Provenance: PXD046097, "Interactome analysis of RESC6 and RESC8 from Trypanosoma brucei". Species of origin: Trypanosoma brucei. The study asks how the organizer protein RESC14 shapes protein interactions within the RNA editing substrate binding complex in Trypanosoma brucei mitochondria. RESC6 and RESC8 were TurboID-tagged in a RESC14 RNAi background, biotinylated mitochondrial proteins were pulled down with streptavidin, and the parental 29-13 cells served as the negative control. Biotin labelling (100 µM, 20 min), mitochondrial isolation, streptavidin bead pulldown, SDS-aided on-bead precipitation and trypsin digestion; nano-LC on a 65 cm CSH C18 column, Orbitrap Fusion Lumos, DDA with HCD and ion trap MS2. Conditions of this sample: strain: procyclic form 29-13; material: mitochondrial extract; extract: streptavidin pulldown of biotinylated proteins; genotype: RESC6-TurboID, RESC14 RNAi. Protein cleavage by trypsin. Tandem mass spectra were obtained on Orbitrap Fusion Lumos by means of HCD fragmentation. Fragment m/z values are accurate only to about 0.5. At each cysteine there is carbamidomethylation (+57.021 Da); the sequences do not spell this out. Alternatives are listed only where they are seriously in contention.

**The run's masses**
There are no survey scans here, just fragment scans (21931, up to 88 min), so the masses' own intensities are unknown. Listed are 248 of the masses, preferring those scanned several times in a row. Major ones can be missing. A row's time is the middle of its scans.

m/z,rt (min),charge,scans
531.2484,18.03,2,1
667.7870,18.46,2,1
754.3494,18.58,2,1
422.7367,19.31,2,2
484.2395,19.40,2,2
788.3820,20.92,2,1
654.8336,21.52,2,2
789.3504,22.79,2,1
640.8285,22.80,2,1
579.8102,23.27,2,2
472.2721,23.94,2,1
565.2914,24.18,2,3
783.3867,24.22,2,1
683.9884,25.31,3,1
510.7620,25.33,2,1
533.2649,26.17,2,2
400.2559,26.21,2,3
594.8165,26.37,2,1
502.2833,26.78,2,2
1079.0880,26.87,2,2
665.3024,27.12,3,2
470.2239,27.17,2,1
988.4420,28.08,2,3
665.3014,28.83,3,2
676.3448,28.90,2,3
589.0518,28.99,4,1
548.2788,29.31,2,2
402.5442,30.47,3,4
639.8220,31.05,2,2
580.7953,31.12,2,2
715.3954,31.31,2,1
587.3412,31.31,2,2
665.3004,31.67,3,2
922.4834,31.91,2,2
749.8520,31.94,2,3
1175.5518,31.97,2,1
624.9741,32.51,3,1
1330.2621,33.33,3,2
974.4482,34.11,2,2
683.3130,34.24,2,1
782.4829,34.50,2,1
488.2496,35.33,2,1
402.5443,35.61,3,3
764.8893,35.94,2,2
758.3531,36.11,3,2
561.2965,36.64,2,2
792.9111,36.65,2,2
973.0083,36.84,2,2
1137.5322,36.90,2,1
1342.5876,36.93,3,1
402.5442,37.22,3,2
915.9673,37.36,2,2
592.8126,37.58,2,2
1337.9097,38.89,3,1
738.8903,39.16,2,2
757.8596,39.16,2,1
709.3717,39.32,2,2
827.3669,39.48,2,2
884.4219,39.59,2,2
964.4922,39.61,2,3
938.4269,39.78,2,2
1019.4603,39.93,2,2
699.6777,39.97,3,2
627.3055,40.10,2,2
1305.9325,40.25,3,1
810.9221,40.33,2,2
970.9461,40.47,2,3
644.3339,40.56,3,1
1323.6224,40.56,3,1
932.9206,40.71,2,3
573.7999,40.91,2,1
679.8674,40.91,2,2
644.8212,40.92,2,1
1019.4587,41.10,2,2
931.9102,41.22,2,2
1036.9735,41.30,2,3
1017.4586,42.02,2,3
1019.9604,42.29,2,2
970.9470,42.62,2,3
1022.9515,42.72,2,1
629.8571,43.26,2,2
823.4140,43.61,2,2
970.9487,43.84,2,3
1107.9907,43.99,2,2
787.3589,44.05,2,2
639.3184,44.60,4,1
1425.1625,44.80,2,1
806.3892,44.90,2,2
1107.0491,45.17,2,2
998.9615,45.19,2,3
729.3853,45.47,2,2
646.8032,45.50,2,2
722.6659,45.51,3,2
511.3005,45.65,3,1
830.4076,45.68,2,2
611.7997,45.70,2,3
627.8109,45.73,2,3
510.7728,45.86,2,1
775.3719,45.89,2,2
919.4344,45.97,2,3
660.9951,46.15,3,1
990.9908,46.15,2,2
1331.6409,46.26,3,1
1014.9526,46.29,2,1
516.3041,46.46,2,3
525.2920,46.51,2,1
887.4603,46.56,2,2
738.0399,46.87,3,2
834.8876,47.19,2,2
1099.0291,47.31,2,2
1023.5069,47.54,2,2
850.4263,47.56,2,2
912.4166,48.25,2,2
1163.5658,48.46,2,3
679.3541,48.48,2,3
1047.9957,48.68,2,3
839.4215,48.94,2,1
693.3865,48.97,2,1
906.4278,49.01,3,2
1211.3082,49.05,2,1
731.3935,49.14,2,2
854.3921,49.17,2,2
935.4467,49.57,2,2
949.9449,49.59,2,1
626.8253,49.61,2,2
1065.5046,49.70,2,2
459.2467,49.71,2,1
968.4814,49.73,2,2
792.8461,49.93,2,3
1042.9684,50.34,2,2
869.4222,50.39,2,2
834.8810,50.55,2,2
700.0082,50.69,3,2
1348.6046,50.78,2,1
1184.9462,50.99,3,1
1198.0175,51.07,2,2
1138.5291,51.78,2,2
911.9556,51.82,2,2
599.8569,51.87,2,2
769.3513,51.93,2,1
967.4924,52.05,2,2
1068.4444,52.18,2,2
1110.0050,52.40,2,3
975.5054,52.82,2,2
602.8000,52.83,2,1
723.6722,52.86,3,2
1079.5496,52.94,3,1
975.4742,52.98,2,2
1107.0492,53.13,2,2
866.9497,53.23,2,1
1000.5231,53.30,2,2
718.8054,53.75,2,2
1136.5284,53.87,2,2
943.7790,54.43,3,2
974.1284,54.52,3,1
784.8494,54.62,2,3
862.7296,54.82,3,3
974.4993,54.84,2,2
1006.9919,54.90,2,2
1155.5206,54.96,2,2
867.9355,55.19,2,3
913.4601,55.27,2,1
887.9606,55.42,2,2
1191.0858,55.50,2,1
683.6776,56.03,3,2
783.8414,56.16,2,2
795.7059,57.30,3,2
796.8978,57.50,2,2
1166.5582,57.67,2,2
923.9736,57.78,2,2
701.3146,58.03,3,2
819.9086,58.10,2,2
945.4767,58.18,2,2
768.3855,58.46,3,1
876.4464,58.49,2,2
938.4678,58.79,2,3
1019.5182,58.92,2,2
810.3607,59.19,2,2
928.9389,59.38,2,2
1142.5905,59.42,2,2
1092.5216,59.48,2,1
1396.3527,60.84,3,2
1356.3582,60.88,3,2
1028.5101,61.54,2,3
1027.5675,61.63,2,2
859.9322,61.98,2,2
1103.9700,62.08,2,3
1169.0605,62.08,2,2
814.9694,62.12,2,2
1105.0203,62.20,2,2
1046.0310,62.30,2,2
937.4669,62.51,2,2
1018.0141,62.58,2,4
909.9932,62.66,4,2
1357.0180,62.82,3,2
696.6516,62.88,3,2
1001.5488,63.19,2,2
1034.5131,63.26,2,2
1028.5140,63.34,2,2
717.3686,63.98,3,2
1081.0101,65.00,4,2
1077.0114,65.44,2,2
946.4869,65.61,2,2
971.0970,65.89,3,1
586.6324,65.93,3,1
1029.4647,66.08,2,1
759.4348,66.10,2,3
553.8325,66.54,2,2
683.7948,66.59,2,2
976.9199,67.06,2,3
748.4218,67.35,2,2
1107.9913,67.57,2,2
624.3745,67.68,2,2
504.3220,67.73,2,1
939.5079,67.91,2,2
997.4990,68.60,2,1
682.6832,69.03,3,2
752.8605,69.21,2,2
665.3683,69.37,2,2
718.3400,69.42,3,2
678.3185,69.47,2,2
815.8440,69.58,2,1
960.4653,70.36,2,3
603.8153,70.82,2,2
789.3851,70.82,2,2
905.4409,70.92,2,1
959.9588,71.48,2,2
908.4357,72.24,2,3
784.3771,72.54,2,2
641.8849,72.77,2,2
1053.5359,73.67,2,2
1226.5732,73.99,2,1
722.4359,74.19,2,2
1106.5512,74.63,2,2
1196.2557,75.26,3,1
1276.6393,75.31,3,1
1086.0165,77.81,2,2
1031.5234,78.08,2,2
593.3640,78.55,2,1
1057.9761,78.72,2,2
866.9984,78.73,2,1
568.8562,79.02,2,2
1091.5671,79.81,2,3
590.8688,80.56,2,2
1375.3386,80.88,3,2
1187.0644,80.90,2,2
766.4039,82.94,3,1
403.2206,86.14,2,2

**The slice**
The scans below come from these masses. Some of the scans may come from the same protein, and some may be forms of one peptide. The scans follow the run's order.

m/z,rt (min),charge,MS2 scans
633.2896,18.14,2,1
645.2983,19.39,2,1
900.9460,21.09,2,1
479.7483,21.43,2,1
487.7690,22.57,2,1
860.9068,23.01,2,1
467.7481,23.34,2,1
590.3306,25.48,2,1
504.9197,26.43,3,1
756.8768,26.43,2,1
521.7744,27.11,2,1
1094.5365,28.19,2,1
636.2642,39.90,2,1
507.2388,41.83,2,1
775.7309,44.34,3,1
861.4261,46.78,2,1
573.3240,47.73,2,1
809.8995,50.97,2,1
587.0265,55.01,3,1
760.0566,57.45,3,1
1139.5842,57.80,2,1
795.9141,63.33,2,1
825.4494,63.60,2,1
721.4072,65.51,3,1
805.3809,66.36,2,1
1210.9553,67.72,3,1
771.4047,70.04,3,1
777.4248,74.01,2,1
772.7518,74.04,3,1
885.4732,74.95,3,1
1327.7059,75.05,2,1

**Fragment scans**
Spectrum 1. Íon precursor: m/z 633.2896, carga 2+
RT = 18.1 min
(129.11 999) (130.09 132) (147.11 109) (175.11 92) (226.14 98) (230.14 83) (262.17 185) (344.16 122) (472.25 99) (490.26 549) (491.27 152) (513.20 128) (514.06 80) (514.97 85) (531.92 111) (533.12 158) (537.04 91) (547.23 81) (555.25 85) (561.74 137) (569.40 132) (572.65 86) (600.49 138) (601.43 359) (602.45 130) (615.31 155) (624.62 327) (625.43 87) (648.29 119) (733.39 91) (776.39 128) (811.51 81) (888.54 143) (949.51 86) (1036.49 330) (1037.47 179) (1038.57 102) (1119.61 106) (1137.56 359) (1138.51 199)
Matched peaks:
mz,ion
147.11,y(1) +K
262.17,y(2) +D
490.26,y(4) +PM
733.39,y(6) +DQ
949.51,y(8) +TD
1036.49,y(9) +S
1137.56,y(10) +T
569.40,y(10)^2+
230.14,b(2) +KT
648.29,b(6)
776.39,b(7) +Q
129.11,y(1)-H2O
472.25,y(4)-H2O
624.62,p-H2O^2+
491.27,y(4) 13C
1037.47,y(9) 13C
1138.51,y(10) 13C
Peptide candidates:
- KTSTDDQPMDK	very strong
From: Uncharacterized protein (Tb05.26K5.220, Q57ZW9)

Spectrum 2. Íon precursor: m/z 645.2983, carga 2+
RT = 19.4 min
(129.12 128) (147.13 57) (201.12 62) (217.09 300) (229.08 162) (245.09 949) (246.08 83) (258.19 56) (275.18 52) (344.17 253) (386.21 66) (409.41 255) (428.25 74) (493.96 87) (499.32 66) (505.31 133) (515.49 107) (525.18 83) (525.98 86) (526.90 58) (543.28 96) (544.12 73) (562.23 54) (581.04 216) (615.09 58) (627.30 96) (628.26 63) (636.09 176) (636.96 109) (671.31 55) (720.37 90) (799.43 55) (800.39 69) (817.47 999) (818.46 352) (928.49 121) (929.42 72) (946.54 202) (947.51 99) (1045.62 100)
Matched peaks:
mz,ion
147.13,y(1) +K
275.18,y(2) +Q
505.31,y(4) +TE
720.37,y(6) +SQ
817.47,y(7) +P
409.41,y(7)^2+
946.54,y(8) +E
1045.62,y(9) +V
245.09,b(2) +DE
344.17,b(3) +V
129.12,y(1)-H2O
258.19,y(2)-NH3
386.21,y(3)-H2O
799.43,y(7)-H2O
800.39,y(7)-NH3
928.49,y(8)-H2O
217.09,a(2)
636.09,p-H2O^2+
818.46,y(7) 13C
947.51,y(8) 13C
Peptide candidates:
- DEVEPSQTEQK	very strong
From: Uncharacterized protein (Tb05.26K5.220, Q57ZW9)

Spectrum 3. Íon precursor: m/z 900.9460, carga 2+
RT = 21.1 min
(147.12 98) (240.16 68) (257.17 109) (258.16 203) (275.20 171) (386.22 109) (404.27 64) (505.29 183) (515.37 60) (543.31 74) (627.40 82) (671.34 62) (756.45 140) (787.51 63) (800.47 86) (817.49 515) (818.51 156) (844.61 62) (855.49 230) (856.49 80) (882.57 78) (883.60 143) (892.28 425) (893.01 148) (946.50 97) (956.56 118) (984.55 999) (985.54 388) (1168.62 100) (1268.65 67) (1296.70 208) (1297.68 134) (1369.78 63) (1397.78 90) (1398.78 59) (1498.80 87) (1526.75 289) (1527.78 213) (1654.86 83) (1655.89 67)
Compared with scan 2, this peptide measures about 511.30 Da heavier. Recurring here: that scan's y(1), y(2), y(4), y(7) and y(8). Moved by the same mass: scan 2's b(2) to 756.45 (b(6) here), b(3) to 855.49 (b(7) here).
Matched peaks:
mz,ion
147.12,y(1) +K
275.20,y(2) +Q
404.27,y(3) +E
505.29,y(4) +T
817.49,y(7) +PSQ
946.50,y(8) +E
787.51,y(13)^2+
844.61,y(14)^2+ +N
627.40,b(5)
756.45,b(6) +E
855.49,b(7) +V
984.55,b(8) +E
1168.62,b(10) +PS
1296.70,b(11) +Q
1397.78,b(12) +T
1526.75,b(13) +E
1654.86,b(14) +Q
257.17,y(2)-H2O
258.16,y(2)-NH3
386.22,y(3)-H2O
800.47,y(7)-NH3
956.56,a(8)
1268.65,a(11)
1369.78,a(12)
1498.80,a(13)
892.28,p-H2O^2+
818.51,y(7) 13C
856.49,b(7) 13C
985.54,b(8) 13C
1297.68,b(11) 13C
1398.78,b(12) 13C
1527.78,b(13) 13C
1655.89,b(14) 13C
Peptide candidates:
- INQRDEVEPSQTEQK	very strong
From: Uncharacterized protein (Tb05.26K5.220, Q57ZW9)

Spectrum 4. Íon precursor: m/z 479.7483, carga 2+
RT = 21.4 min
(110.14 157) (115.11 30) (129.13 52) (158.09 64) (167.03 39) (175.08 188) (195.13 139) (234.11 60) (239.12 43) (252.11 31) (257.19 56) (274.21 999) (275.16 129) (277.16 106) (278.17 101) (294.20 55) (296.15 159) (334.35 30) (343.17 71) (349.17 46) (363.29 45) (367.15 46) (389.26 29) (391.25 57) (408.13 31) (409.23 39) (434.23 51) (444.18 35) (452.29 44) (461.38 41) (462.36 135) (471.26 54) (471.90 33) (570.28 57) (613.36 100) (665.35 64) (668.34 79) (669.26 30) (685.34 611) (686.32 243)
Matched peaks:
mz,ion
175.08,y(1) +R
274.21,y(2) +V
389.26,y(3) +D
665.35,y(5) +FE
294.20,b(2) +HR
570.28,b(4) +FE
685.34,b(5) +D
158.09,y(1)-NH3
257.19,y(2)-NH3
277.16,b(2)-NH3
668.34,b(5)-NH3
669.26,b(5)-NH3 13C
686.32,b(5) 13C
Peptide candidates:
- HRFEDVR	very strong
From: Uncharacterized protein (Tb09.211.0950, Q38E61)

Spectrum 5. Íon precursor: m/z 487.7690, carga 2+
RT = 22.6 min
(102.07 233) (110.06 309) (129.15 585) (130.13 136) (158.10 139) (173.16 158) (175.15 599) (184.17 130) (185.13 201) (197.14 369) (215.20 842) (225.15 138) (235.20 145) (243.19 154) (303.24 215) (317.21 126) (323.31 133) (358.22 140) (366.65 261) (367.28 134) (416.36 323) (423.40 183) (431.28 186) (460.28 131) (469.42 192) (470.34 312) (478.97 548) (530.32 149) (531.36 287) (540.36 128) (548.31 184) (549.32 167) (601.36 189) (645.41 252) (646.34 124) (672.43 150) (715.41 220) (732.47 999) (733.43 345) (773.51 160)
Matched peaks:
mz,ion
175.15,y(1) +R
303.24,y(2) +K
416.36,y(3) +I
531.36,y(4) +D
645.41,y(5) +N
323.31,y(5)^2+
732.47,y(6) +S
366.65,y(6)^2+
423.40,y(7)^2+ +L
243.19,b(2) +EL
672.43,b(6)
158.10,y(1)-NH3
715.41,y(6)-NH3
225.15,b(2)-H2O
102.07,a(1)
215.20,a(2)
478.97,p-H2O^2+
646.34,y(5) 13C
733.43,y(6) 13C
Peptide candidates:
- ELSNDIKR	very strong
From: Uncharacterized protein (Tb09.211.0080, Q38EF3)

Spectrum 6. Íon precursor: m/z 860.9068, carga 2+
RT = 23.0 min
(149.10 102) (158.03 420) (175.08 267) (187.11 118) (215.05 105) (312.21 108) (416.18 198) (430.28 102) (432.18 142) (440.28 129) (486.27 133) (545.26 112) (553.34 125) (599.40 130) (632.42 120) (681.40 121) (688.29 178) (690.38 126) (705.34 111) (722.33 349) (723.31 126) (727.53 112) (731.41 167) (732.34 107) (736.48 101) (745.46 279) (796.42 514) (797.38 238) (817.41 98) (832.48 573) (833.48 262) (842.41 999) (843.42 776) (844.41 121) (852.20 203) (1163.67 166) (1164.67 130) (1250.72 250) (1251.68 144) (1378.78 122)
Matched peaks:
mz,ion
175.08,y(1) +R
312.21,y(2) +H
440.28,y(3) +Q
553.34,y(4) +L
690.38,y(5) +H
1163.67,y(10)
1250.72,y(11) +S
1378.78,y(12) +Q
215.05,b(2) +DV
705.34,b(13)^2+
158.03,y(1)-NH3
842.41,b(8)-NH3
187.11,a(2)
852.20,p-H2O^2+
1164.67,y(10) 13C
1251.68,y(11) 13C
Peptide candidates:
- DVQQSGEDATHLQHR	very strong
From: IF rod domain-containing protein (Tb11.52.0008, Q382P4)

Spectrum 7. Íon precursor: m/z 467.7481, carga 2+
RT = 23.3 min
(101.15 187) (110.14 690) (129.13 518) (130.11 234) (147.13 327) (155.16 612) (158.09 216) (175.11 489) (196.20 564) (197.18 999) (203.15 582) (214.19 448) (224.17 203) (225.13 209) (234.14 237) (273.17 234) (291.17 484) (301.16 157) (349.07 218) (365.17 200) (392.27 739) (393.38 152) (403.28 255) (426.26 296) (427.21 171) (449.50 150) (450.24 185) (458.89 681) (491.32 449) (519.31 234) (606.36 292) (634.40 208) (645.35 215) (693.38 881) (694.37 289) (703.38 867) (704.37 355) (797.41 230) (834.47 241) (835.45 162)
Matched peaks:
mz,ion
147.13,y(1) +K
234.14,y(2) +S
291.17,y(3) +G
392.27,y(4) +T
491.32,y(5) +V
606.36,y(6) +D
693.38,y(7) +S
129.13,y(1)-H2O
273.17,y(3)-H2O
224.17,b(2)-H2O
225.13,b(2)-NH3
426.26,b(4)-H2O
101.15,a(1)
214.19,a(2)
301.16,a(3)
458.89,p-H2O^2+
393.38,y(4) 13C
694.37,y(7) 13C
Peptide candidates:
- QLSDVTGSK	very strong
From: IF rod domain-containing protein (Tb11.52.0008, Q382P4)

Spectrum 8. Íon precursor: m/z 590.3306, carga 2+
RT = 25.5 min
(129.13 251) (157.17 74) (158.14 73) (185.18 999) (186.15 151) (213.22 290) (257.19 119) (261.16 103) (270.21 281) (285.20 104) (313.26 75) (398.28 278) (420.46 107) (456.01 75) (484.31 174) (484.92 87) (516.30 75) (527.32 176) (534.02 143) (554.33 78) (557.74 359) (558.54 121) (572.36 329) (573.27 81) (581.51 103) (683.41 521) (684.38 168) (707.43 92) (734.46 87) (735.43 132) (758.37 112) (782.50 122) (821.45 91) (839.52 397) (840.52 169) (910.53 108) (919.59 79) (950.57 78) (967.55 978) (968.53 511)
Matched peaks:
mz,ion
261.16,y(2) +NK
527.32,y(4) +EH
683.41,y(6) +GV
839.52,y(8) +GV
420.46,y(8)^2+
910.53,y(9) +A
456.01,y(9)^2+
967.55,y(10) +G
484.31,y(10)^2+
534.02,y(11)^2+ +V
213.22,b(2) +LV
270.21,b(3) +G
554.33,b(7)
919.59,b(10) +VEH
129.13,y(1)-H2O
821.45,y(8)-H2O
950.57,y(10)-NH3
185.18,a(2)
313.26,a(4)
398.28,y(3) or b(5)
782.50,y(7) or b(9)
581.51,p-H2O^2+
684.38,y(6) 13C
840.52,y(8) 13C
968.53,y(10) 13C
Peptide candidates:
- LVGAGVGVEHNK	very strong
From: Uncharacterized protein (Tb09.211.0080, Q38EF3)

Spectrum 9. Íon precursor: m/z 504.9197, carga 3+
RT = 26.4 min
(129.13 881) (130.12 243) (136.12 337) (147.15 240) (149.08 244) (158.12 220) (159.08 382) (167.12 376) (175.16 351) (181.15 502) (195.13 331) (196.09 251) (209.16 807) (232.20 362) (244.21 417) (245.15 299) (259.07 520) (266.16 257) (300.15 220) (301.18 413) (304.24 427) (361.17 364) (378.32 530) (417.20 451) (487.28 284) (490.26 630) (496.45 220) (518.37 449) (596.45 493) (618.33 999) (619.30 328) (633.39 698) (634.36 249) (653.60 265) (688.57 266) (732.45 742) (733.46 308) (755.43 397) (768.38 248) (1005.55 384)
Matched peaks:
mz,ion
175.16,y(1) +R
232.20,y(2) +G
361.17,y(3) +E
490.26,y(4) +E
618.33,y(5) +K
755.43,y(6) +H
378.32,y(6)^2+
1005.55,y(8) +SY
596.45,y(9)^2+ +W
688.57,y(11)^2+ +AL
209.16,b(2) +HA
158.12,y(1)-NH3
304.24,b(3)-H2O
181.15,a(2)
136.12,imm. Y
159.08,imm. W
619.30,y(5) 13C
Peptide candidates:
- HALWSYHKEEGR	very strong
From: Uncharacterized protein (Tb05.26K5.220, Q57ZW9)

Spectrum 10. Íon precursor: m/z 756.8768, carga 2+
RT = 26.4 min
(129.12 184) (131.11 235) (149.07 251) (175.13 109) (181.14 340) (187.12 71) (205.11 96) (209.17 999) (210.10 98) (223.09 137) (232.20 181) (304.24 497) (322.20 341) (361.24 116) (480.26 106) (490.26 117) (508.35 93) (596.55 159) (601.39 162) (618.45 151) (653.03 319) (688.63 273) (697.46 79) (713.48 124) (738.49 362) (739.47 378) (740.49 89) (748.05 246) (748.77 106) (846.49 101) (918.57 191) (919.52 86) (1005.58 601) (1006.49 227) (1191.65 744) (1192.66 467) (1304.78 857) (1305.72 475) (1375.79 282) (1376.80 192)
Same neutral mass as scan 9, in a different charge state and at about the same time. The peaks in common include that scan's b(2), y(1), y(2), y(3), y(5), y(8), y(9)^2+ and y(11)^2+.
Matched peaks:
mz,ion
175.13,y(1) +R
232.20,y(2) +G
361.24,y(3) +E
618.45,y(5) +KE
918.57,y(7) +YH
1005.58,y(8) +S
1191.65,y(9) +W
596.55,y(9)^2+
1304.78,y(10) +L
653.03,y(10)^2+
1375.79,y(11) +A
688.63,y(11)^2+
209.17,b(2) +HA
322.20,b(3) +L
508.35,b(4) +W
601.39,y(5)-NH3
738.49,y(6)-NH3
304.24,b(3)-H2O
181.14,a(2)
490.26,y(4) or b(4)-H2O
748.05,p-H2O^2+
748.77,p-NH3^2+
919.52,y(7) 13C
1006.49,y(8) 13C
1192.66,y(9) 13C
1305.72,y(10) 13C
1376.80,y(11) 13C
Peptide candidates:
- HALWSYHKEEGR	very strong
From: Uncharacterized protein (Tb05.26K5.220, Q57ZW9)

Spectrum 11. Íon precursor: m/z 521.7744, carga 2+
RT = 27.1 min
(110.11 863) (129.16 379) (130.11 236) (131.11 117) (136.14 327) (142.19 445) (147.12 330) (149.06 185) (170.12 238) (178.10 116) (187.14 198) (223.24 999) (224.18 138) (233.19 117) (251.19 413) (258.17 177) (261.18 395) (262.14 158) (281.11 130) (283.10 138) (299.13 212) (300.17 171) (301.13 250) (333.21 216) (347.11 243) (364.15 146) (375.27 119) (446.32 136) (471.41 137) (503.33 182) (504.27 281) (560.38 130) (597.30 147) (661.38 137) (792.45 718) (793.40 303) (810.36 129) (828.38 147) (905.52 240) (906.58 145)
Matched peaks:
mz,ion
147.12,y(1) +K
333.21,y(3) +GE
446.32,y(4) +L
560.38,y(5) +N
661.38,y(6) +T
792.45,y(7) +M
905.52,y(8) +I
251.19,b(2) +HI
597.30,b(5) +MTN
299.13,b(5)^2+
129.16,y(1)-H2O
258.17,y(2)-H2O
233.19,b(2)-H2O
364.15,b(3)-H2O
223.24,a(2)
793.40,y(7) 13C
906.58,y(8) 13C
Peptide candidates:
- HIMTNLGEK	very strong
From: Calmodulin (P69097)

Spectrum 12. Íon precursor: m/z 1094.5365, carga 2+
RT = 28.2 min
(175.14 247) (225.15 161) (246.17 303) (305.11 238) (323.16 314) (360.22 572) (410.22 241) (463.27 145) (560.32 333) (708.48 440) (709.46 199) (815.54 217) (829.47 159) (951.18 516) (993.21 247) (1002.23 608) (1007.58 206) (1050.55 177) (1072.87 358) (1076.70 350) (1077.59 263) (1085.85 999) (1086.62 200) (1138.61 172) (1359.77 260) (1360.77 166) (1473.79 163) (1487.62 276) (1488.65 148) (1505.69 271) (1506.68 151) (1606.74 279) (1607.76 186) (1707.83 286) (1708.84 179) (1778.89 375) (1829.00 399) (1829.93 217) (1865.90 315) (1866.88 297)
Matched peaks:
mz,ion
175.14,y(1) +R
246.17,y(2) +A
360.22,y(3) +N
1050.55,y(10)
1359.77,y(13) +PIV
1473.79,y(14) +N
815.54,y(15)^2+ +R
1829.93,y(17) +AE
951.18,y(18)^2+ +A
829.47,b(8)
1138.61,b(11) +PIV
1829.00,b(18)
1007.58,b(20)^2+ +NA
1085.85,p-H2O^2+
1360.77,y(13) 13C
Peptide candidates:
- SAEAAERNPIVTQTSTGDNAR	strong
From: Uncharacterized protein (Tb05.26K5.220, Q57ZW9)

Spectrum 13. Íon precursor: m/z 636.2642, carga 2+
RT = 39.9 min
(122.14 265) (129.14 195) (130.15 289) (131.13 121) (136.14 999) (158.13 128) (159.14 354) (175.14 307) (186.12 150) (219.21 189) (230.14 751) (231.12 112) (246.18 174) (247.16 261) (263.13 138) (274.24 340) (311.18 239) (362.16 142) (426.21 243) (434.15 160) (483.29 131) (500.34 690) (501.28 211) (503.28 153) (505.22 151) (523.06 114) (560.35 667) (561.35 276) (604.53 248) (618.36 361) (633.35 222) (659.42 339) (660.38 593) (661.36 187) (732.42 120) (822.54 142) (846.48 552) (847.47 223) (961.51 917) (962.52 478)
Matched peaks:
mz,ion
175.14,y(1) +R
274.24,y(2) +V
500.34,y(4) +PE
660.38,y(5) +C
846.48,y(6) +W
961.51,y(7) +D
311.18,b(2) +YM[Oxidation]
426.21,b(3) +D
158.13,y(1)-NH3
483.29,y(4)-NH3
159.14,imm. W
501.28,y(4) 13C
661.36,y(5) 13C
847.47,y(6) 13C
962.52,y(7) 13C
Peptide candidates:
- YM[Oxidation]DWCPEVR	very strong
From: Uncharacterized protein (Tb05.26K5.220, Q57ZW9)

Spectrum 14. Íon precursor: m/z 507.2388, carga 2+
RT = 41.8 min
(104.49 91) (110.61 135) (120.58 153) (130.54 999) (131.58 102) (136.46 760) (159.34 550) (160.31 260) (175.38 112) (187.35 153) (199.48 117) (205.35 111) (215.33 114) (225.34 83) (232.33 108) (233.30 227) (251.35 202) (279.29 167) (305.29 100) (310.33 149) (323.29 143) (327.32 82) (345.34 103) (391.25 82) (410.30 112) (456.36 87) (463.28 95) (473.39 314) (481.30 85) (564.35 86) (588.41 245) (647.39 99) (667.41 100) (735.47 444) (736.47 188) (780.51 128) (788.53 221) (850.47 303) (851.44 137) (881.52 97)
Matched peaks:
mz,ion
232.33,y(2) +GR
345.34,y(3) +I
473.39,y(4) +Q
588.41,y(5) +D
735.47,y(6) +F
850.47,y(7) +D
279.29,b(2) +YD
327.32,y(3)-H2O
456.36,y(4)-NH3
736.47,y(6) 13C
851.44,y(7) 13C
Peptide candidates:
- YDFDQIGR	very strong
From: Uncharacterized protein (Tb05.26K5.220, Q57ZW9)

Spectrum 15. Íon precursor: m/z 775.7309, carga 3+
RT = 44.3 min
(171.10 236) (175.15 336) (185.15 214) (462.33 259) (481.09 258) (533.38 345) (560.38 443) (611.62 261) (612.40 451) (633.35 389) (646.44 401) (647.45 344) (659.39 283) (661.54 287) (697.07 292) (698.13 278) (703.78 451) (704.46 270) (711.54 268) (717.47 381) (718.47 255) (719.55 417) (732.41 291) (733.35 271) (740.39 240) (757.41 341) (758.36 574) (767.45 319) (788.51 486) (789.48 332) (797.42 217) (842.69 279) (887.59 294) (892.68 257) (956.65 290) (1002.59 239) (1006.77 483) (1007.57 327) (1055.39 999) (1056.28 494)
Matched peaks:
mz,ion
175.15,y(1) +R
462.33,y(4) +SAE
533.38,y(5) +A
646.44,y(6) +L
717.47,y(7) +A
788.51,y(8) +A
887.59,y(9) +V
1002.59,y(10) +D
842.69,y(16)^2+
1006.77,y(19)^2+ +TQV
1055.39,y(20)^2+ +P
703.78,y(20)^3+
797.42,b(8)
719.55,b(14)^2+
560.38,b(17)^3+ +VAA
Peptide candidates:
- SGAPTQVRPGHSFDVAALASAER isolated at M+1	very strong
From: Uncharacterized protein (Tb09.211.0950, Q38E61)

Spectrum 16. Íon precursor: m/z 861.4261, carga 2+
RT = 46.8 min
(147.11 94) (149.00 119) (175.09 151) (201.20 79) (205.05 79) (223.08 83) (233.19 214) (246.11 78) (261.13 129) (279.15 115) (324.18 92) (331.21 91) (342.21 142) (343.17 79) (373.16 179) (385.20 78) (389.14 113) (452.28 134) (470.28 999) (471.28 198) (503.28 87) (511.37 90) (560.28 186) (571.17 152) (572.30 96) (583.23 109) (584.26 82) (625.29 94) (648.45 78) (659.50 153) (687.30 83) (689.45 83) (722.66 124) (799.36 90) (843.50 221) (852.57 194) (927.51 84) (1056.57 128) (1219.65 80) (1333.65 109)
Matched peaks:
mz,ion
147.11,y(1) +K
373.16,y(3) +PE
470.28,y(4) +P
571.17,y(5) +T
927.51,y(8) +ENL
1056.57,y(9) +E
1219.65,y(10) +Y
1333.65,y(11) +N
261.13,b(2) +FL
389.14,b(3) +Q
503.28,b(4) +N
452.28,y(4)-H2O
648.45,b(5)-H2O
233.19,a(2)
852.57,p-H2O^2+
471.28,y(4) 13C
Peptide candidates:
- FLQNYEENLTPPEK	very strong
From: Transmembrane protein (Tb11.01.8500, Q381B1)

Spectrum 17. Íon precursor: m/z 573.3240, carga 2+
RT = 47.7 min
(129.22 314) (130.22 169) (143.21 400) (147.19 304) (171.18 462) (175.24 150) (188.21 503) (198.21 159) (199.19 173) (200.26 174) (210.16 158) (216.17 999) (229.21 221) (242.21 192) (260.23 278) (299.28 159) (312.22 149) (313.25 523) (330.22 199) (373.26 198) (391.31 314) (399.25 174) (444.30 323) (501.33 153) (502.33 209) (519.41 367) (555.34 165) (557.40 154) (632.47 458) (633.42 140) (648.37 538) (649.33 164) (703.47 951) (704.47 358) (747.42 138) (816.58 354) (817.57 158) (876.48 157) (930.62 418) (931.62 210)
Matched peaks:
mz,ion
147.19,y(1) +K
260.23,y(2) +I
391.31,y(3) +M
519.41,y(4) +Q
632.47,y(5) +I
703.47,y(6) +A
816.58,y(7) +I
930.62,y(8) +N
216.17,b(2) +NT
330.22,b(3) +N
129.22,y(1)-H2O
242.21,y(2)-H2O
373.26,y(3)-H2O
501.33,y(4)-H2O
502.33,y(4)-NH3
198.21,b(2)-H2O
199.19,b(2)-NH3
312.22,b(3)-H2O
313.25,b(3)-NH3
188.21,a(2)
633.42,y(5) 13C
704.47,y(6) 13C
817.57,y(7) 13C
931.62,y(8) 13C
Peptide candidates:
- NTNIAIQMIK	very strong
From: Uncharacterized protein (Tb05.26K5.220, Q57ZW9)

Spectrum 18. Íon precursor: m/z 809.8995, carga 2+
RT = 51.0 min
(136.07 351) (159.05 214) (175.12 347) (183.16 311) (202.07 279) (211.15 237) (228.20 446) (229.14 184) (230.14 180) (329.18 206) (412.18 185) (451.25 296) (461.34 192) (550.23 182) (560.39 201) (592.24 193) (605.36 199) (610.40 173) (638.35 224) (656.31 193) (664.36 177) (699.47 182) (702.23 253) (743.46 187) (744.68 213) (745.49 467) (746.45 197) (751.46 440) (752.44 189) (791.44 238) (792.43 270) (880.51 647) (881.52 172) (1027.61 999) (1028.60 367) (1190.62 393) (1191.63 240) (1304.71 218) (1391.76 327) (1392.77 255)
Matched peaks:
mz,ion
175.12,y(1) +R
451.25,y(3) +YL
664.36,y(5) +NV
751.46,y(6) +S
880.51,y(7) +E
1027.61,y(8) +F
1190.62,y(9) +Y
1304.71,y(10) +N
1391.76,y(11) +S
228.20,b(2) +LN
592.24,b(5) +SNY
211.15,b(2)-NH3
412.18,b(4)-NH3
136.07,imm. Y
752.44,y(6) 13C
881.52,y(7) 13C
1028.60,y(8) 13C
1191.63,y(9) 13C
1392.77,y(11) 13C
Peptide candidates:
- LNSNYFESNVYLR	very strong
From: Uncharacterized protein (Tb07.33N13.330, Q582L8)

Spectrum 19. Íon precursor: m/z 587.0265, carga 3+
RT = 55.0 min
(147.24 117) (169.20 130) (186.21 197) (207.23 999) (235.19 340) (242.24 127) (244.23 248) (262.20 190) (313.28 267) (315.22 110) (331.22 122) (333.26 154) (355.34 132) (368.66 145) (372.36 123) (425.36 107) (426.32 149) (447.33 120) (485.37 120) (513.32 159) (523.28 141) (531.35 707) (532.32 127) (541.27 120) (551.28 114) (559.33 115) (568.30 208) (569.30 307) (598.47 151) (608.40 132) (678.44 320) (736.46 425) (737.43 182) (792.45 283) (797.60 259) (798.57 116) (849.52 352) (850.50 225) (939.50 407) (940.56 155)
Matched peaks:
mz,ion
147.24,y(1) +K
244.23,y(2) +P
372.36,y(3) +K
485.37,y(4) +L
598.47,y(5) +L
797.60,y(7) +AQ
315.22,b(3) +NVT
608.40,b(6) +HGV
736.46,b(7) +Q
368.66,b(7)^2+
849.52,b(8) +I
425.36,b(8)^2+
355.34,y(3)-NH3
186.21,a(2)
737.43,b(7) 13C
798.57,y(7) 13C
850.50,b(8) 13C
Peptide candidates:
- NVTHGVQIIAQLLKPK	very strong
From: Choline dehydrogenase, putative (Tb10.70.7840, Q38CJ1)

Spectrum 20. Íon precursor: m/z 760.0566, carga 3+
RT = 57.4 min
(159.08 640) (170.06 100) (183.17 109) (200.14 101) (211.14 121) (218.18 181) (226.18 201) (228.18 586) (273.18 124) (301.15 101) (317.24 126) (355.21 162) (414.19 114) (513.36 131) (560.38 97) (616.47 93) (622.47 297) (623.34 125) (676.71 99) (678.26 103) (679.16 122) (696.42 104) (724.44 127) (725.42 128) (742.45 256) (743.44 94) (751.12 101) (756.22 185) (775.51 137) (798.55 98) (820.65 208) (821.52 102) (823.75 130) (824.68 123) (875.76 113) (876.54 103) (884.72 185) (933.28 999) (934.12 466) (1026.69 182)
Matched peaks:
mz,ion
218.18,y(2) +AK
317.24,y(3) +V
513.36,y(5) +PV
798.55,y(7) +RE
1026.69,y(9) +ID
756.22,y(13)^2+
820.65,y(14)^2+ +E
884.72,y(15)^2+ +Q
933.28,y(16)^2+ +P
228.18,b(2) +IN
414.19,b(3) +W
211.14,b(2)-NH3
200.14,a(2) or y(2)-H2O
159.08,imm. W
Peptide candidates:
- INWPQEYSSFIDREPVVAK	very strong
From: Uncharacterized protein (Tb05.26K5.220, Q57ZW9)

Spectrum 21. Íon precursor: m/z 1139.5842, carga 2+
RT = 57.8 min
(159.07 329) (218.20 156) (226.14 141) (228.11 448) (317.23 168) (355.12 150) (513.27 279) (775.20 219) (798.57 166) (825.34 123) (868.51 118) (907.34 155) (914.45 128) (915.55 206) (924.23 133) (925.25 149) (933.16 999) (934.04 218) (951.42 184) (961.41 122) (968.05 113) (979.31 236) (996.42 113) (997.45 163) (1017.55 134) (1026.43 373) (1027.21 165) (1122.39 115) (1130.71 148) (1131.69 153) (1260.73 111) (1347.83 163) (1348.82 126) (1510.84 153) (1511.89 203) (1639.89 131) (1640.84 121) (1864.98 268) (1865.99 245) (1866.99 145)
The same neutral mass as scan 20, in a different charge state and at about the same time. The peaks in common include scan 20's b(2), y(2), y(3), y(5), y(7), y(9) and y(16)^2+.
Matched peaks:
mz,ion
218.20,y(2) +AK
317.23,y(3) +V
513.27,y(5) +PV
798.57,y(7) +RE
1026.43,y(9) +ID
1260.73,y(11) +SF
1347.83,y(12) +S
1510.84,y(13) +Y
1639.89,y(14) +E
1864.98,y(16) +PQ
933.16,y(16)^2+
228.11,b(2) +IN
924.23,y(16)-H2O^2+
914.45,b(7)-NH3
1130.71,p-H2O^2+
159.07,imm. W
1348.82,y(12) 13C
1640.84,y(14) 13C
1865.99,y(16) 13C
Peptide candidates:
- INWPQEYSSFIDREPVVAK	very strong
From: Uncharacterized protein (Tb05.26K5.220, Q57ZW9)

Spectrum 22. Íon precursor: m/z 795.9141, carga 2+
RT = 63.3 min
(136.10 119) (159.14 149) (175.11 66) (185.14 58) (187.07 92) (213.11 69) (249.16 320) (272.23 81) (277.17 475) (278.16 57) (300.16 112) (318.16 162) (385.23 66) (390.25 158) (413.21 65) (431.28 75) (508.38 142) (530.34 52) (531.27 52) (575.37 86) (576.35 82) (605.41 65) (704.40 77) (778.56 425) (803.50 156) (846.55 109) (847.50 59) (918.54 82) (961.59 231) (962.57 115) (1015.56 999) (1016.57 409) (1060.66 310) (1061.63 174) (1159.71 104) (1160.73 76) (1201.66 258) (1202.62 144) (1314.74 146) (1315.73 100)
Matched peaks:
mz,ion
175.11,y(1) +R
605.41,y(5)
704.40,y(6) +V
803.50,y(7) +V
918.54,y(8) +D
1015.56,y(9) +P
508.38,y(9)^2+
1201.66,y(10) +W
1314.74,y(11) +I
277.17,b(2) +YI
390.25,b(3) +I
576.35,b(4) +W
249.16,a(2)
159.14,imm. W
1016.57,y(9) 13C
1202.62,y(10) 13C
1315.73,y(11) 13C
Peptide candidates:
- YIIWPDVVEETAR	very strong
From: Uncharacterized protein (Tb09.211.0950, Q38E61)

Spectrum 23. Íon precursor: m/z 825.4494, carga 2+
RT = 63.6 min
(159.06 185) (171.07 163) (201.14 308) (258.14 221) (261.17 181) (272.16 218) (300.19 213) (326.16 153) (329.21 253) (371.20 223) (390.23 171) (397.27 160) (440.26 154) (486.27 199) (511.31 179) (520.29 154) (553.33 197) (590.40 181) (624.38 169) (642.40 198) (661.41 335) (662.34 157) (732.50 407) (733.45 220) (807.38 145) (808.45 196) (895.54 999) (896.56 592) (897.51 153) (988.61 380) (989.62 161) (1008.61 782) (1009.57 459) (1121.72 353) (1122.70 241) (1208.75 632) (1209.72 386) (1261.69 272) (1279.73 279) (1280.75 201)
Matched peaks:
mz,ion
590.40,y(6)
661.41,y(7) +A
732.50,y(8) +A
895.54,y(9) +Y
1008.61,y(10) +I
1121.72,y(11) +L
1208.75,y(12) +S
1279.73,y(13) +A
171.07,b(2) +LG
300.19,b(3) +E
371.20,b(4) +A
642.40,b(7) +ASL
989.62,b(10) +IYA
486.27,y(5)-NH3
1261.69,y(13)-H2O
511.31,b(6)-H2O
624.38,b(7)-H2O
272.16,a(3)
662.34,y(7) 13C
733.45,y(8) 13C
896.56,y(9) 13C
1009.57,y(10) 13C
1122.70,y(11) 13C
1209.72,y(12) 13C
1280.75,y(13) 13C
Peptide candidates:
- LGEAASLIYAASAVASR	very strong
From: Acyl-CoA dehydrogenase, mitochondrial, putative (Tb08.29O9.60, Q580I1)

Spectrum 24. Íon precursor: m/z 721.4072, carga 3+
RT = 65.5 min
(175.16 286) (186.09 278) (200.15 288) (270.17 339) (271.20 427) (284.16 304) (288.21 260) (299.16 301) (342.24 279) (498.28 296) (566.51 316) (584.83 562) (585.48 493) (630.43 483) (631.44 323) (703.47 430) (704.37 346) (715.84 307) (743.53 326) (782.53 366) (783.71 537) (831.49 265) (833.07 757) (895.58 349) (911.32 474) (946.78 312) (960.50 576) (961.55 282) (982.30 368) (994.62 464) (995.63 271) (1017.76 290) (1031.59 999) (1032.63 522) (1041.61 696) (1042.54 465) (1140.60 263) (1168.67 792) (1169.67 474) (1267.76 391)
Matched peaks:
mz,ion
175.16,y(1) +R
288.21,y(2) +L
631.44,y(5) +LET
831.49,y(7) +EA
960.50,y(8) +E
1031.59,y(9) +A
1168.67,y(10) +H
584.83,y(10)^2+
1267.76,y(11) +V
783.71,y(15)^2+
833.07,y(16)^2+ +V
911.32,y(18)^2+ +GV
946.78,y(19)^2+ +A
982.30,y(20)^2+ +A
1017.76,y(21)^2+ +A
200.15,b(2) +KA
271.20,b(3) +A
342.24,b(4) +A
299.16,b(7)^2+ +GVV
782.53,b(10) +GGA
895.58,b(11) +I
566.51,b(13)^2+ +VH
270.17,y(2)-H2O
498.28,b(6) or b(12)^2+
994.62,b(12) or b(21)^2+
715.84,p-H2O^3+
961.55,y(8) 13C
1032.63,y(9) 13C
1169.67,y(10) 13C
Peptide candidates:
- KAAAGVVGGAIVHAEEALETLR	very strong
From: Uncharacterized protein (Tb09.211.0950, Q38E61)

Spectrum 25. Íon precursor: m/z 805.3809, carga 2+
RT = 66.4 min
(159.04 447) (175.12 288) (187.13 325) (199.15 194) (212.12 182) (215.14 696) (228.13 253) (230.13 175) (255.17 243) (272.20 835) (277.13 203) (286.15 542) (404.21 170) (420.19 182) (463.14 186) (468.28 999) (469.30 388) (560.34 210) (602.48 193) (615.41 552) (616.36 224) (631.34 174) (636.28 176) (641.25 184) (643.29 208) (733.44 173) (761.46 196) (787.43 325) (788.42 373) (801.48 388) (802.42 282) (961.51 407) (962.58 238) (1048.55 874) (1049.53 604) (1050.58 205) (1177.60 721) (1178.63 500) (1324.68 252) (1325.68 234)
Matched peaks:
mz,ion
175.12,y(1) +R
272.20,y(2) +P
468.28,y(4) +PV
615.41,y(5) +F
801.48,y(6) +W
961.51,y(7) +C
1048.55,y(8) +S
1177.60,y(9) +E
1324.68,y(10) +F
215.14,b(2) +VD
286.15,b(3) +A
255.17,y(2)-NH3
631.34,b(6)-H2O
187.13,a(2)
159.04,imm. W
469.30,y(4) 13C
616.36,y(5) 13C
962.58,y(7) 13C
1049.53,y(8) 13C
1178.63,y(9) 13C
1325.68,y(10) 13C
Peptide candidates:
- VDAFESCWFPVPR	very strong
From: Uncharacterized protein (Tb09.211.2200, Q38DT7)

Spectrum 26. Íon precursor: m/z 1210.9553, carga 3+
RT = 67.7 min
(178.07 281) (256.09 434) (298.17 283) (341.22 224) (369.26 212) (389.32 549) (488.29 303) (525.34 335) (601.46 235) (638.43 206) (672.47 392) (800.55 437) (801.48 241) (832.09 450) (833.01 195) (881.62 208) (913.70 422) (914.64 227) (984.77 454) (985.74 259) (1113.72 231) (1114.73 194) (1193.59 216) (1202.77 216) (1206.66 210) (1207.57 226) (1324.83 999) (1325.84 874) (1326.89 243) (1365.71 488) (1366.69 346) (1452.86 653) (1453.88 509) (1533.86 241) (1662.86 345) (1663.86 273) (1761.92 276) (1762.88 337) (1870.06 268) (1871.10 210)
Matched peaks:
mz,ion
389.32,y(3) +TLR
488.29,y(4) +V
601.46,y(5) +L
672.47,y(6) +A
800.55,y(7) +Q
913.70,y(8) +L
984.77,y(9) +A
1113.72,y(10) +E
1324.83,y(12) +NP
1452.86,y(13) +Q
1870.06,y(17)
256.09,b(3) +SPA
369.26,b(4) +I
525.34,b(6) +GV
638.43,b(7) +I
1365.71,b(13)
1533.86,b(15) +PA
1662.86,b(16) +E
832.09,b(16)^2+
1761.92,b(17) +V
881.62,b(17)^2+
341.22,a(4)
801.48,y(7) 13C
914.64,y(8) 13C
985.74,y(9) 13C
1114.73,y(10) 13C
1325.84,y(12) 13C
1366.69,b(13) 13C
1453.88,y(13) 13C
1663.86,b(16) 13C
1762.88,b(17) 13C
1871.10,y(17) 13C
Peptide candidates:
- SPAIGVIAAHQCCPAEVGSCLQNPEALQALVTLR	strong
From: Uncharacterized protein (Tb09.211.2010, Q38DV3)

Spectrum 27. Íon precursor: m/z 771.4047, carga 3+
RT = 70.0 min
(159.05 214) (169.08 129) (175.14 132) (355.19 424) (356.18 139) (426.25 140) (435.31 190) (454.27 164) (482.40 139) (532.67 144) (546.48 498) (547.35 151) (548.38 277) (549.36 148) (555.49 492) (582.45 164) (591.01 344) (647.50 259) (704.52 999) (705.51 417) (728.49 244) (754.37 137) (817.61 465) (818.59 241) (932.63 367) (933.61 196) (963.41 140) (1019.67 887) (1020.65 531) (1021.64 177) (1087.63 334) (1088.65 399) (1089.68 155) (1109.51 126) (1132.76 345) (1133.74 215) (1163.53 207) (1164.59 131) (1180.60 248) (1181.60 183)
Matched peaks:
mz,ion
175.14,y(1) +R
435.31,y(3) +FL
548.38,y(4) +L
647.50,y(5) +V
704.52,y(6) +G
817.61,y(7) +I
932.63,y(8) +D
1019.67,y(9) +S
1132.76,y(10) +L
1109.51,b(10)
555.49,b(10)^2+
1180.60,b(11) +A
591.01,b(11)^2+
963.41,b(9)-NH3
546.48,b(10)-H2O^2+
1163.53,b(11)-NH3
705.51,y(6) 13C
818.59,y(7) 13C
933.61,y(8) 13C
1020.65,y(9) 13C
1133.74,y(10) 13C
1164.59,b(11)-NH3 13C
1181.60,b(11) 13C
Peptide candidates:
- QSPHLESSNEALSDIGVLFLR	very strong
From: Uncharacterized protein (Tb09.211.0080, Q38EF3)

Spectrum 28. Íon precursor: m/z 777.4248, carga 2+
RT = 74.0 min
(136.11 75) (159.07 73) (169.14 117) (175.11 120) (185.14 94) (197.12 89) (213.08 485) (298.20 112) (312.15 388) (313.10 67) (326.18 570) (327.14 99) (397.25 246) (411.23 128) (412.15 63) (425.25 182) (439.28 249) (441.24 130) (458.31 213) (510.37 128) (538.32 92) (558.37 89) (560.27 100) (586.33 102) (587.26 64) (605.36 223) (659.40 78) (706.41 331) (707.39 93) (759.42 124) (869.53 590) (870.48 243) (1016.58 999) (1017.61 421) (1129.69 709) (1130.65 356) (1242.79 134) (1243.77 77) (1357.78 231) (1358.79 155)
Matched peaks:
mz,ion
175.11,y(1) +R
458.31,y(4) +PSV
605.36,y(5) +F
706.41,y(6) +T
869.53,y(7) +Y
1016.58,y(8) +F
1129.69,y(9) +L
1242.79,y(10) +I
1357.78,y(11) +D
197.12,b(2) +VP
312.15,b(3) +D
425.25,b(4) +I
538.32,b(5) +L
441.24,y(4)-NH3
169.14,a(2)
397.25,a(4)
510.37,a(5)
136.11,imm. Y
707.39,y(6) 13C
870.48,y(7) 13C
1017.61,y(8) 13C
1130.65,y(9) 13C
1243.77,y(10) 13C
1358.79,y(11) 13C
Peptide candidates:
- VPDILFYTFPSVR	very strong
From: Prokaryotic-type class I peptide chain release factors domain-containing protein (Tb06.30P15.550, Q586G6)

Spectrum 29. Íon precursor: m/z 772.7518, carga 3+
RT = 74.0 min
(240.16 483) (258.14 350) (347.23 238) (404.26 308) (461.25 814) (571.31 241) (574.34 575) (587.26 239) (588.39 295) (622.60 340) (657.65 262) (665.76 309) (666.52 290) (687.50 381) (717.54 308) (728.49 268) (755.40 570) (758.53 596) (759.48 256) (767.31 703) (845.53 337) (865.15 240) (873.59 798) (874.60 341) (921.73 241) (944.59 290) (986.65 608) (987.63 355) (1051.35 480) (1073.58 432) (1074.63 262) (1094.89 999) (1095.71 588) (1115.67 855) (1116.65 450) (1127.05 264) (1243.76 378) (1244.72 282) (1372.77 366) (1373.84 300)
Matched peaks:
mz,ion
347.23,y(3) +AEK
404.26,y(4) +G
461.25,y(5) +G
574.34,y(6) +L
687.50,y(7) +L
758.53,y(8) +A
873.59,y(9) +D
986.65,y(10) +I
1115.67,y(11) +E
1243.76,y(12) +K
622.60,y(12)^2+
1372.77,y(13) +E
865.15,y(16)^2+ +EQV
921.73,y(17)^2+ +I
1051.35,y(20)^2+ +SAT
1094.89,y(21)^2+ +S
588.39,b(6)
717.54,b(7) +E
845.53,b(8) +Q
944.59,b(9) +V
1073.58,b(10) +E
665.76,b(12)^2+ +KE
571.31,b(6)-NH3 or y(16)-H2O^3+
657.65,b(19)^3+ or b(12)-NH3^2+
759.48,y(8) 13C
874.60,y(9) 13C
987.63,y(10) 13C
1074.63,b(10) 13C
1116.65,y(11) 13C
1244.72,y(12) 13C
1373.84,y(13) 13C
Peptide candidates:
- KSSATIEQVEKEIDALLGGAEK	very strong
From: Uncharacterized protein (Tb05.26K5.220, Q57ZW9)

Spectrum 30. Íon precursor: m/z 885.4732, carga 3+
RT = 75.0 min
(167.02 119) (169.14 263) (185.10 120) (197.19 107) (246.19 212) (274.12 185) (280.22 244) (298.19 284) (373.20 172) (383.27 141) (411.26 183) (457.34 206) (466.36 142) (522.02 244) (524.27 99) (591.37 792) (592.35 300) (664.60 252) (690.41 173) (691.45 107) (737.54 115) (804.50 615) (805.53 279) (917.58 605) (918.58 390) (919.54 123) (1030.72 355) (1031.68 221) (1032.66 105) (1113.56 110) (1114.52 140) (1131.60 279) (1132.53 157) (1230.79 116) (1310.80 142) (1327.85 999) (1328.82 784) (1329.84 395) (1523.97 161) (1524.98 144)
Matched peaks:
mz,ion
246.19,y(2) +AR
591.37,y(5) +PFT
690.41,y(6) +V
804.50,y(7) +N
917.58,y(8) +L
1030.72,y(9) +I
1230.79,y(11) +SL
1327.85,y(12) +P
1523.97,y(14) +PV
274.12,b(2) +CL
373.20,b(3) +V
466.36,b(9)^2+
1131.60,b(11) +EA
1310.80,y(12)-NH3
1113.56,b(11)-H2O
1114.52,b(11)-NH3
664.60,y(12)^2+ or b(13)^2+
592.35,y(5) 13C
805.53,y(7) 13C
918.58,y(8) 13C
1031.68,y(9) 13C
1132.53,b(11) 13C
1328.82,y(12) 13C
1524.98,y(14) 13C
Peptide candidates:
- CLVQTGGNTEAPVPSLILNVPFTAR	strong
From: Uncharacterized protein (Tb09.211.2010, Q38DV3)

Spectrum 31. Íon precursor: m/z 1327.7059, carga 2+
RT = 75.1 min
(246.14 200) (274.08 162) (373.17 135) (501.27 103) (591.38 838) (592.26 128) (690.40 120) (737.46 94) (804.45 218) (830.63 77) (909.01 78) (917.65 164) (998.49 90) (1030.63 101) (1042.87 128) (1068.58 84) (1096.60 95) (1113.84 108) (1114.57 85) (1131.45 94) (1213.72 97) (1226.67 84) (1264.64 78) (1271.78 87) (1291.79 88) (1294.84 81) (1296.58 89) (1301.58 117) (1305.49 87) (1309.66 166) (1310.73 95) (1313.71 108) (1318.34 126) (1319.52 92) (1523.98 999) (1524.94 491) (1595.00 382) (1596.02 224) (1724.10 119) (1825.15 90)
The same neutral mass as scan 30, at another charge and at about the same time. Shared peaks include that scan's b(3), b(11), y(5), y(6), y(7), y(8), y(9) and y(14).
Matched peaks:
mz,ion
591.38,y(5)
690.40,y(6) +V
804.45,y(7) +N
917.65,y(8) +L
1030.63,y(9) +I
1523.98,y(14)
1595.00,y(15) +A
1724.10,y(16) +E
1825.15,y(17) +T
998.49,y(19)^2+ +GN
274.08,b(2) +CL
373.17,b(3) +V
501.27,b(4) +Q
830.63,b(8)
1131.45,b(11) +TEA
1213.72,y(11)-NH3
1068.58,y(21)-H2O^2+
1114.57,b(11)-NH3
1309.66,b(13)-H2O
246.14,y(2) or a(2)
592.26,y(5) 13C
1524.94,y(14) 13C
1596.02,y(15) 13C
Peptide candidates:
- CLVQTGGNTEAPVPSLILNVPFTAR	very strong
From: Uncharacterized protein (Tb09.211.2010, Q38DV3)

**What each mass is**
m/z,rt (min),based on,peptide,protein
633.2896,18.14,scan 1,KTSTDDQPMDK,Tb05.26K5.220
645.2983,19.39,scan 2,DEVEPSQTEQK,Tb05.26K5.220
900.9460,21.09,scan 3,INQRDEVEPSQTEQK,Tb05.26K5.220
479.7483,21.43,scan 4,HRFEDVR,Uncharacterized protein (Q38E61)
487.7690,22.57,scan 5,ELSNDIKR,Uncharacterized protein (Q38EF3)
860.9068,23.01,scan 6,DVQQSGEDATHLQHR,IF rod domain-containing protein (Q382P4)
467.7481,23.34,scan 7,QLSDVTGSK,IF rod domain-containing protein (Q382P4)
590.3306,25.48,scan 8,LVGAGVGVEHNK,Uncharacterized protein (Q38EF3)
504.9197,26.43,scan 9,HALWSYHKEEGR,Tb05.26K5.220
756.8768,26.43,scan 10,HALWSYHKEEGR,Tb05.26K5.220
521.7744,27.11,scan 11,HIMTNLGEK,Calmodulin (P69097)
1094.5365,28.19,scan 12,SAEAAERNPIVTQTSTGDNAR,Tb05.26K5.220
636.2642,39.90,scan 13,YM[Oxidation]DWCPEVR,Tb05.26K5.220
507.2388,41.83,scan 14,YDFDQIGR,Tb05.26K5.220
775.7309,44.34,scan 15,SGAPTQVRPGHSFDVAALASAER isolated at M+1,Uncharacterized protein (Q38E61)
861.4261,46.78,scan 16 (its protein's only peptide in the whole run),FLQNYEENLTPPEK,Transmembrane protein (Q381B1) (rests on one peptide)
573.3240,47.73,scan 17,NTNIAIQMIK,Tb05.26K5.220
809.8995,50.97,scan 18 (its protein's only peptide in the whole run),LNSNYFESNVYLR,Tb07.33N13.330 (rests on one peptide)
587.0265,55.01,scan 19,NVTHGVQIIAQLLKPK,"Choline dehydrogenase, putative (Q38CJ1)"
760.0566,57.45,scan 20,INWPQEYSSFIDREPVVAK,Tb05.26K5.220
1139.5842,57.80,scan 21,INWPQEYSSFIDREPVVAK,Tb05.26K5.220
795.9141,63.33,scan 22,YIIWPDVVEETAR,Uncharacterized protein (Q38E61)
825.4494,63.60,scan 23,LGEAASLIYAASAVASR,Tb08.29O9.60
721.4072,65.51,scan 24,KAAAGVVGGAIVHAEEALETLR,Uncharacterized protein (Q38E61)
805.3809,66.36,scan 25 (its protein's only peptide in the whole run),VDAFESCWFPVPR,Uncharacterized protein (Q38DT7) (rests on one peptide)
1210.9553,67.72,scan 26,SPAIGVIAAHQCCPAEVGSCLQNPEALQALVTLR,Uncharacterized protein (Q38DV3)
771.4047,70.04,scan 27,QSPHLESSNEALSDIGVLFLR,Uncharacterized protein (Q38EF3)
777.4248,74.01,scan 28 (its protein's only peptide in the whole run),VPDILFYTFPSVR,Tb06.30P15.550 (rests on one peptide)
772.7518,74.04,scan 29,KSSATIEQVEKEIDALLGGAEK,Tb05.26K5.220
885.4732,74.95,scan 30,CLVQTGGNTEAPVPSLILNVPFTAR,Uncharacterized protein (Q38DV3)
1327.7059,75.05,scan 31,CLVQTGGNTEAPVPSLILNVPFTAR,Uncharacterized protein (Q38DV3)

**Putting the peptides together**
- Scans 1, 2, 3, 9, 10, 12, 13, 14, 17, 20, 21 and 29: 10 peptides of Uncharacterized protein (Tb05.26K5.220, Q57ZW9). These scans cover residues 43-52, 65-86, 89-99, 109-128, 173-191, 263-271, 317-337 and 351-365 of its 370 residues.
- Scans 4, 15, 22 and 24: 4 peptides of Uncharacterized protein (Tb09.211.0950, Q38E61). These scans cover residues 182-201 and 893-937 of its 966 residues.
- Scans 5, 8 and 27: 3 peptides of Uncharacterized protein (Tb09.211.0080, Q38EF3). These scans cover residues 185-196, 290-297 and 479-499 of its 900 residues.
- Scans 6 and 7: 2 peptides of IF rod domain-containing protein (Tb11.52.0008, Q382P4). These scans cover residues 292-306 and 1080-1088 of its 1299 residues.
- Scans 26, 30 and 31: 2 peptides of Uncharacterized protein (Tb09.211.2010, Q38DV3). These scans cover residues 163-187 and 202-235 of its 266 residues.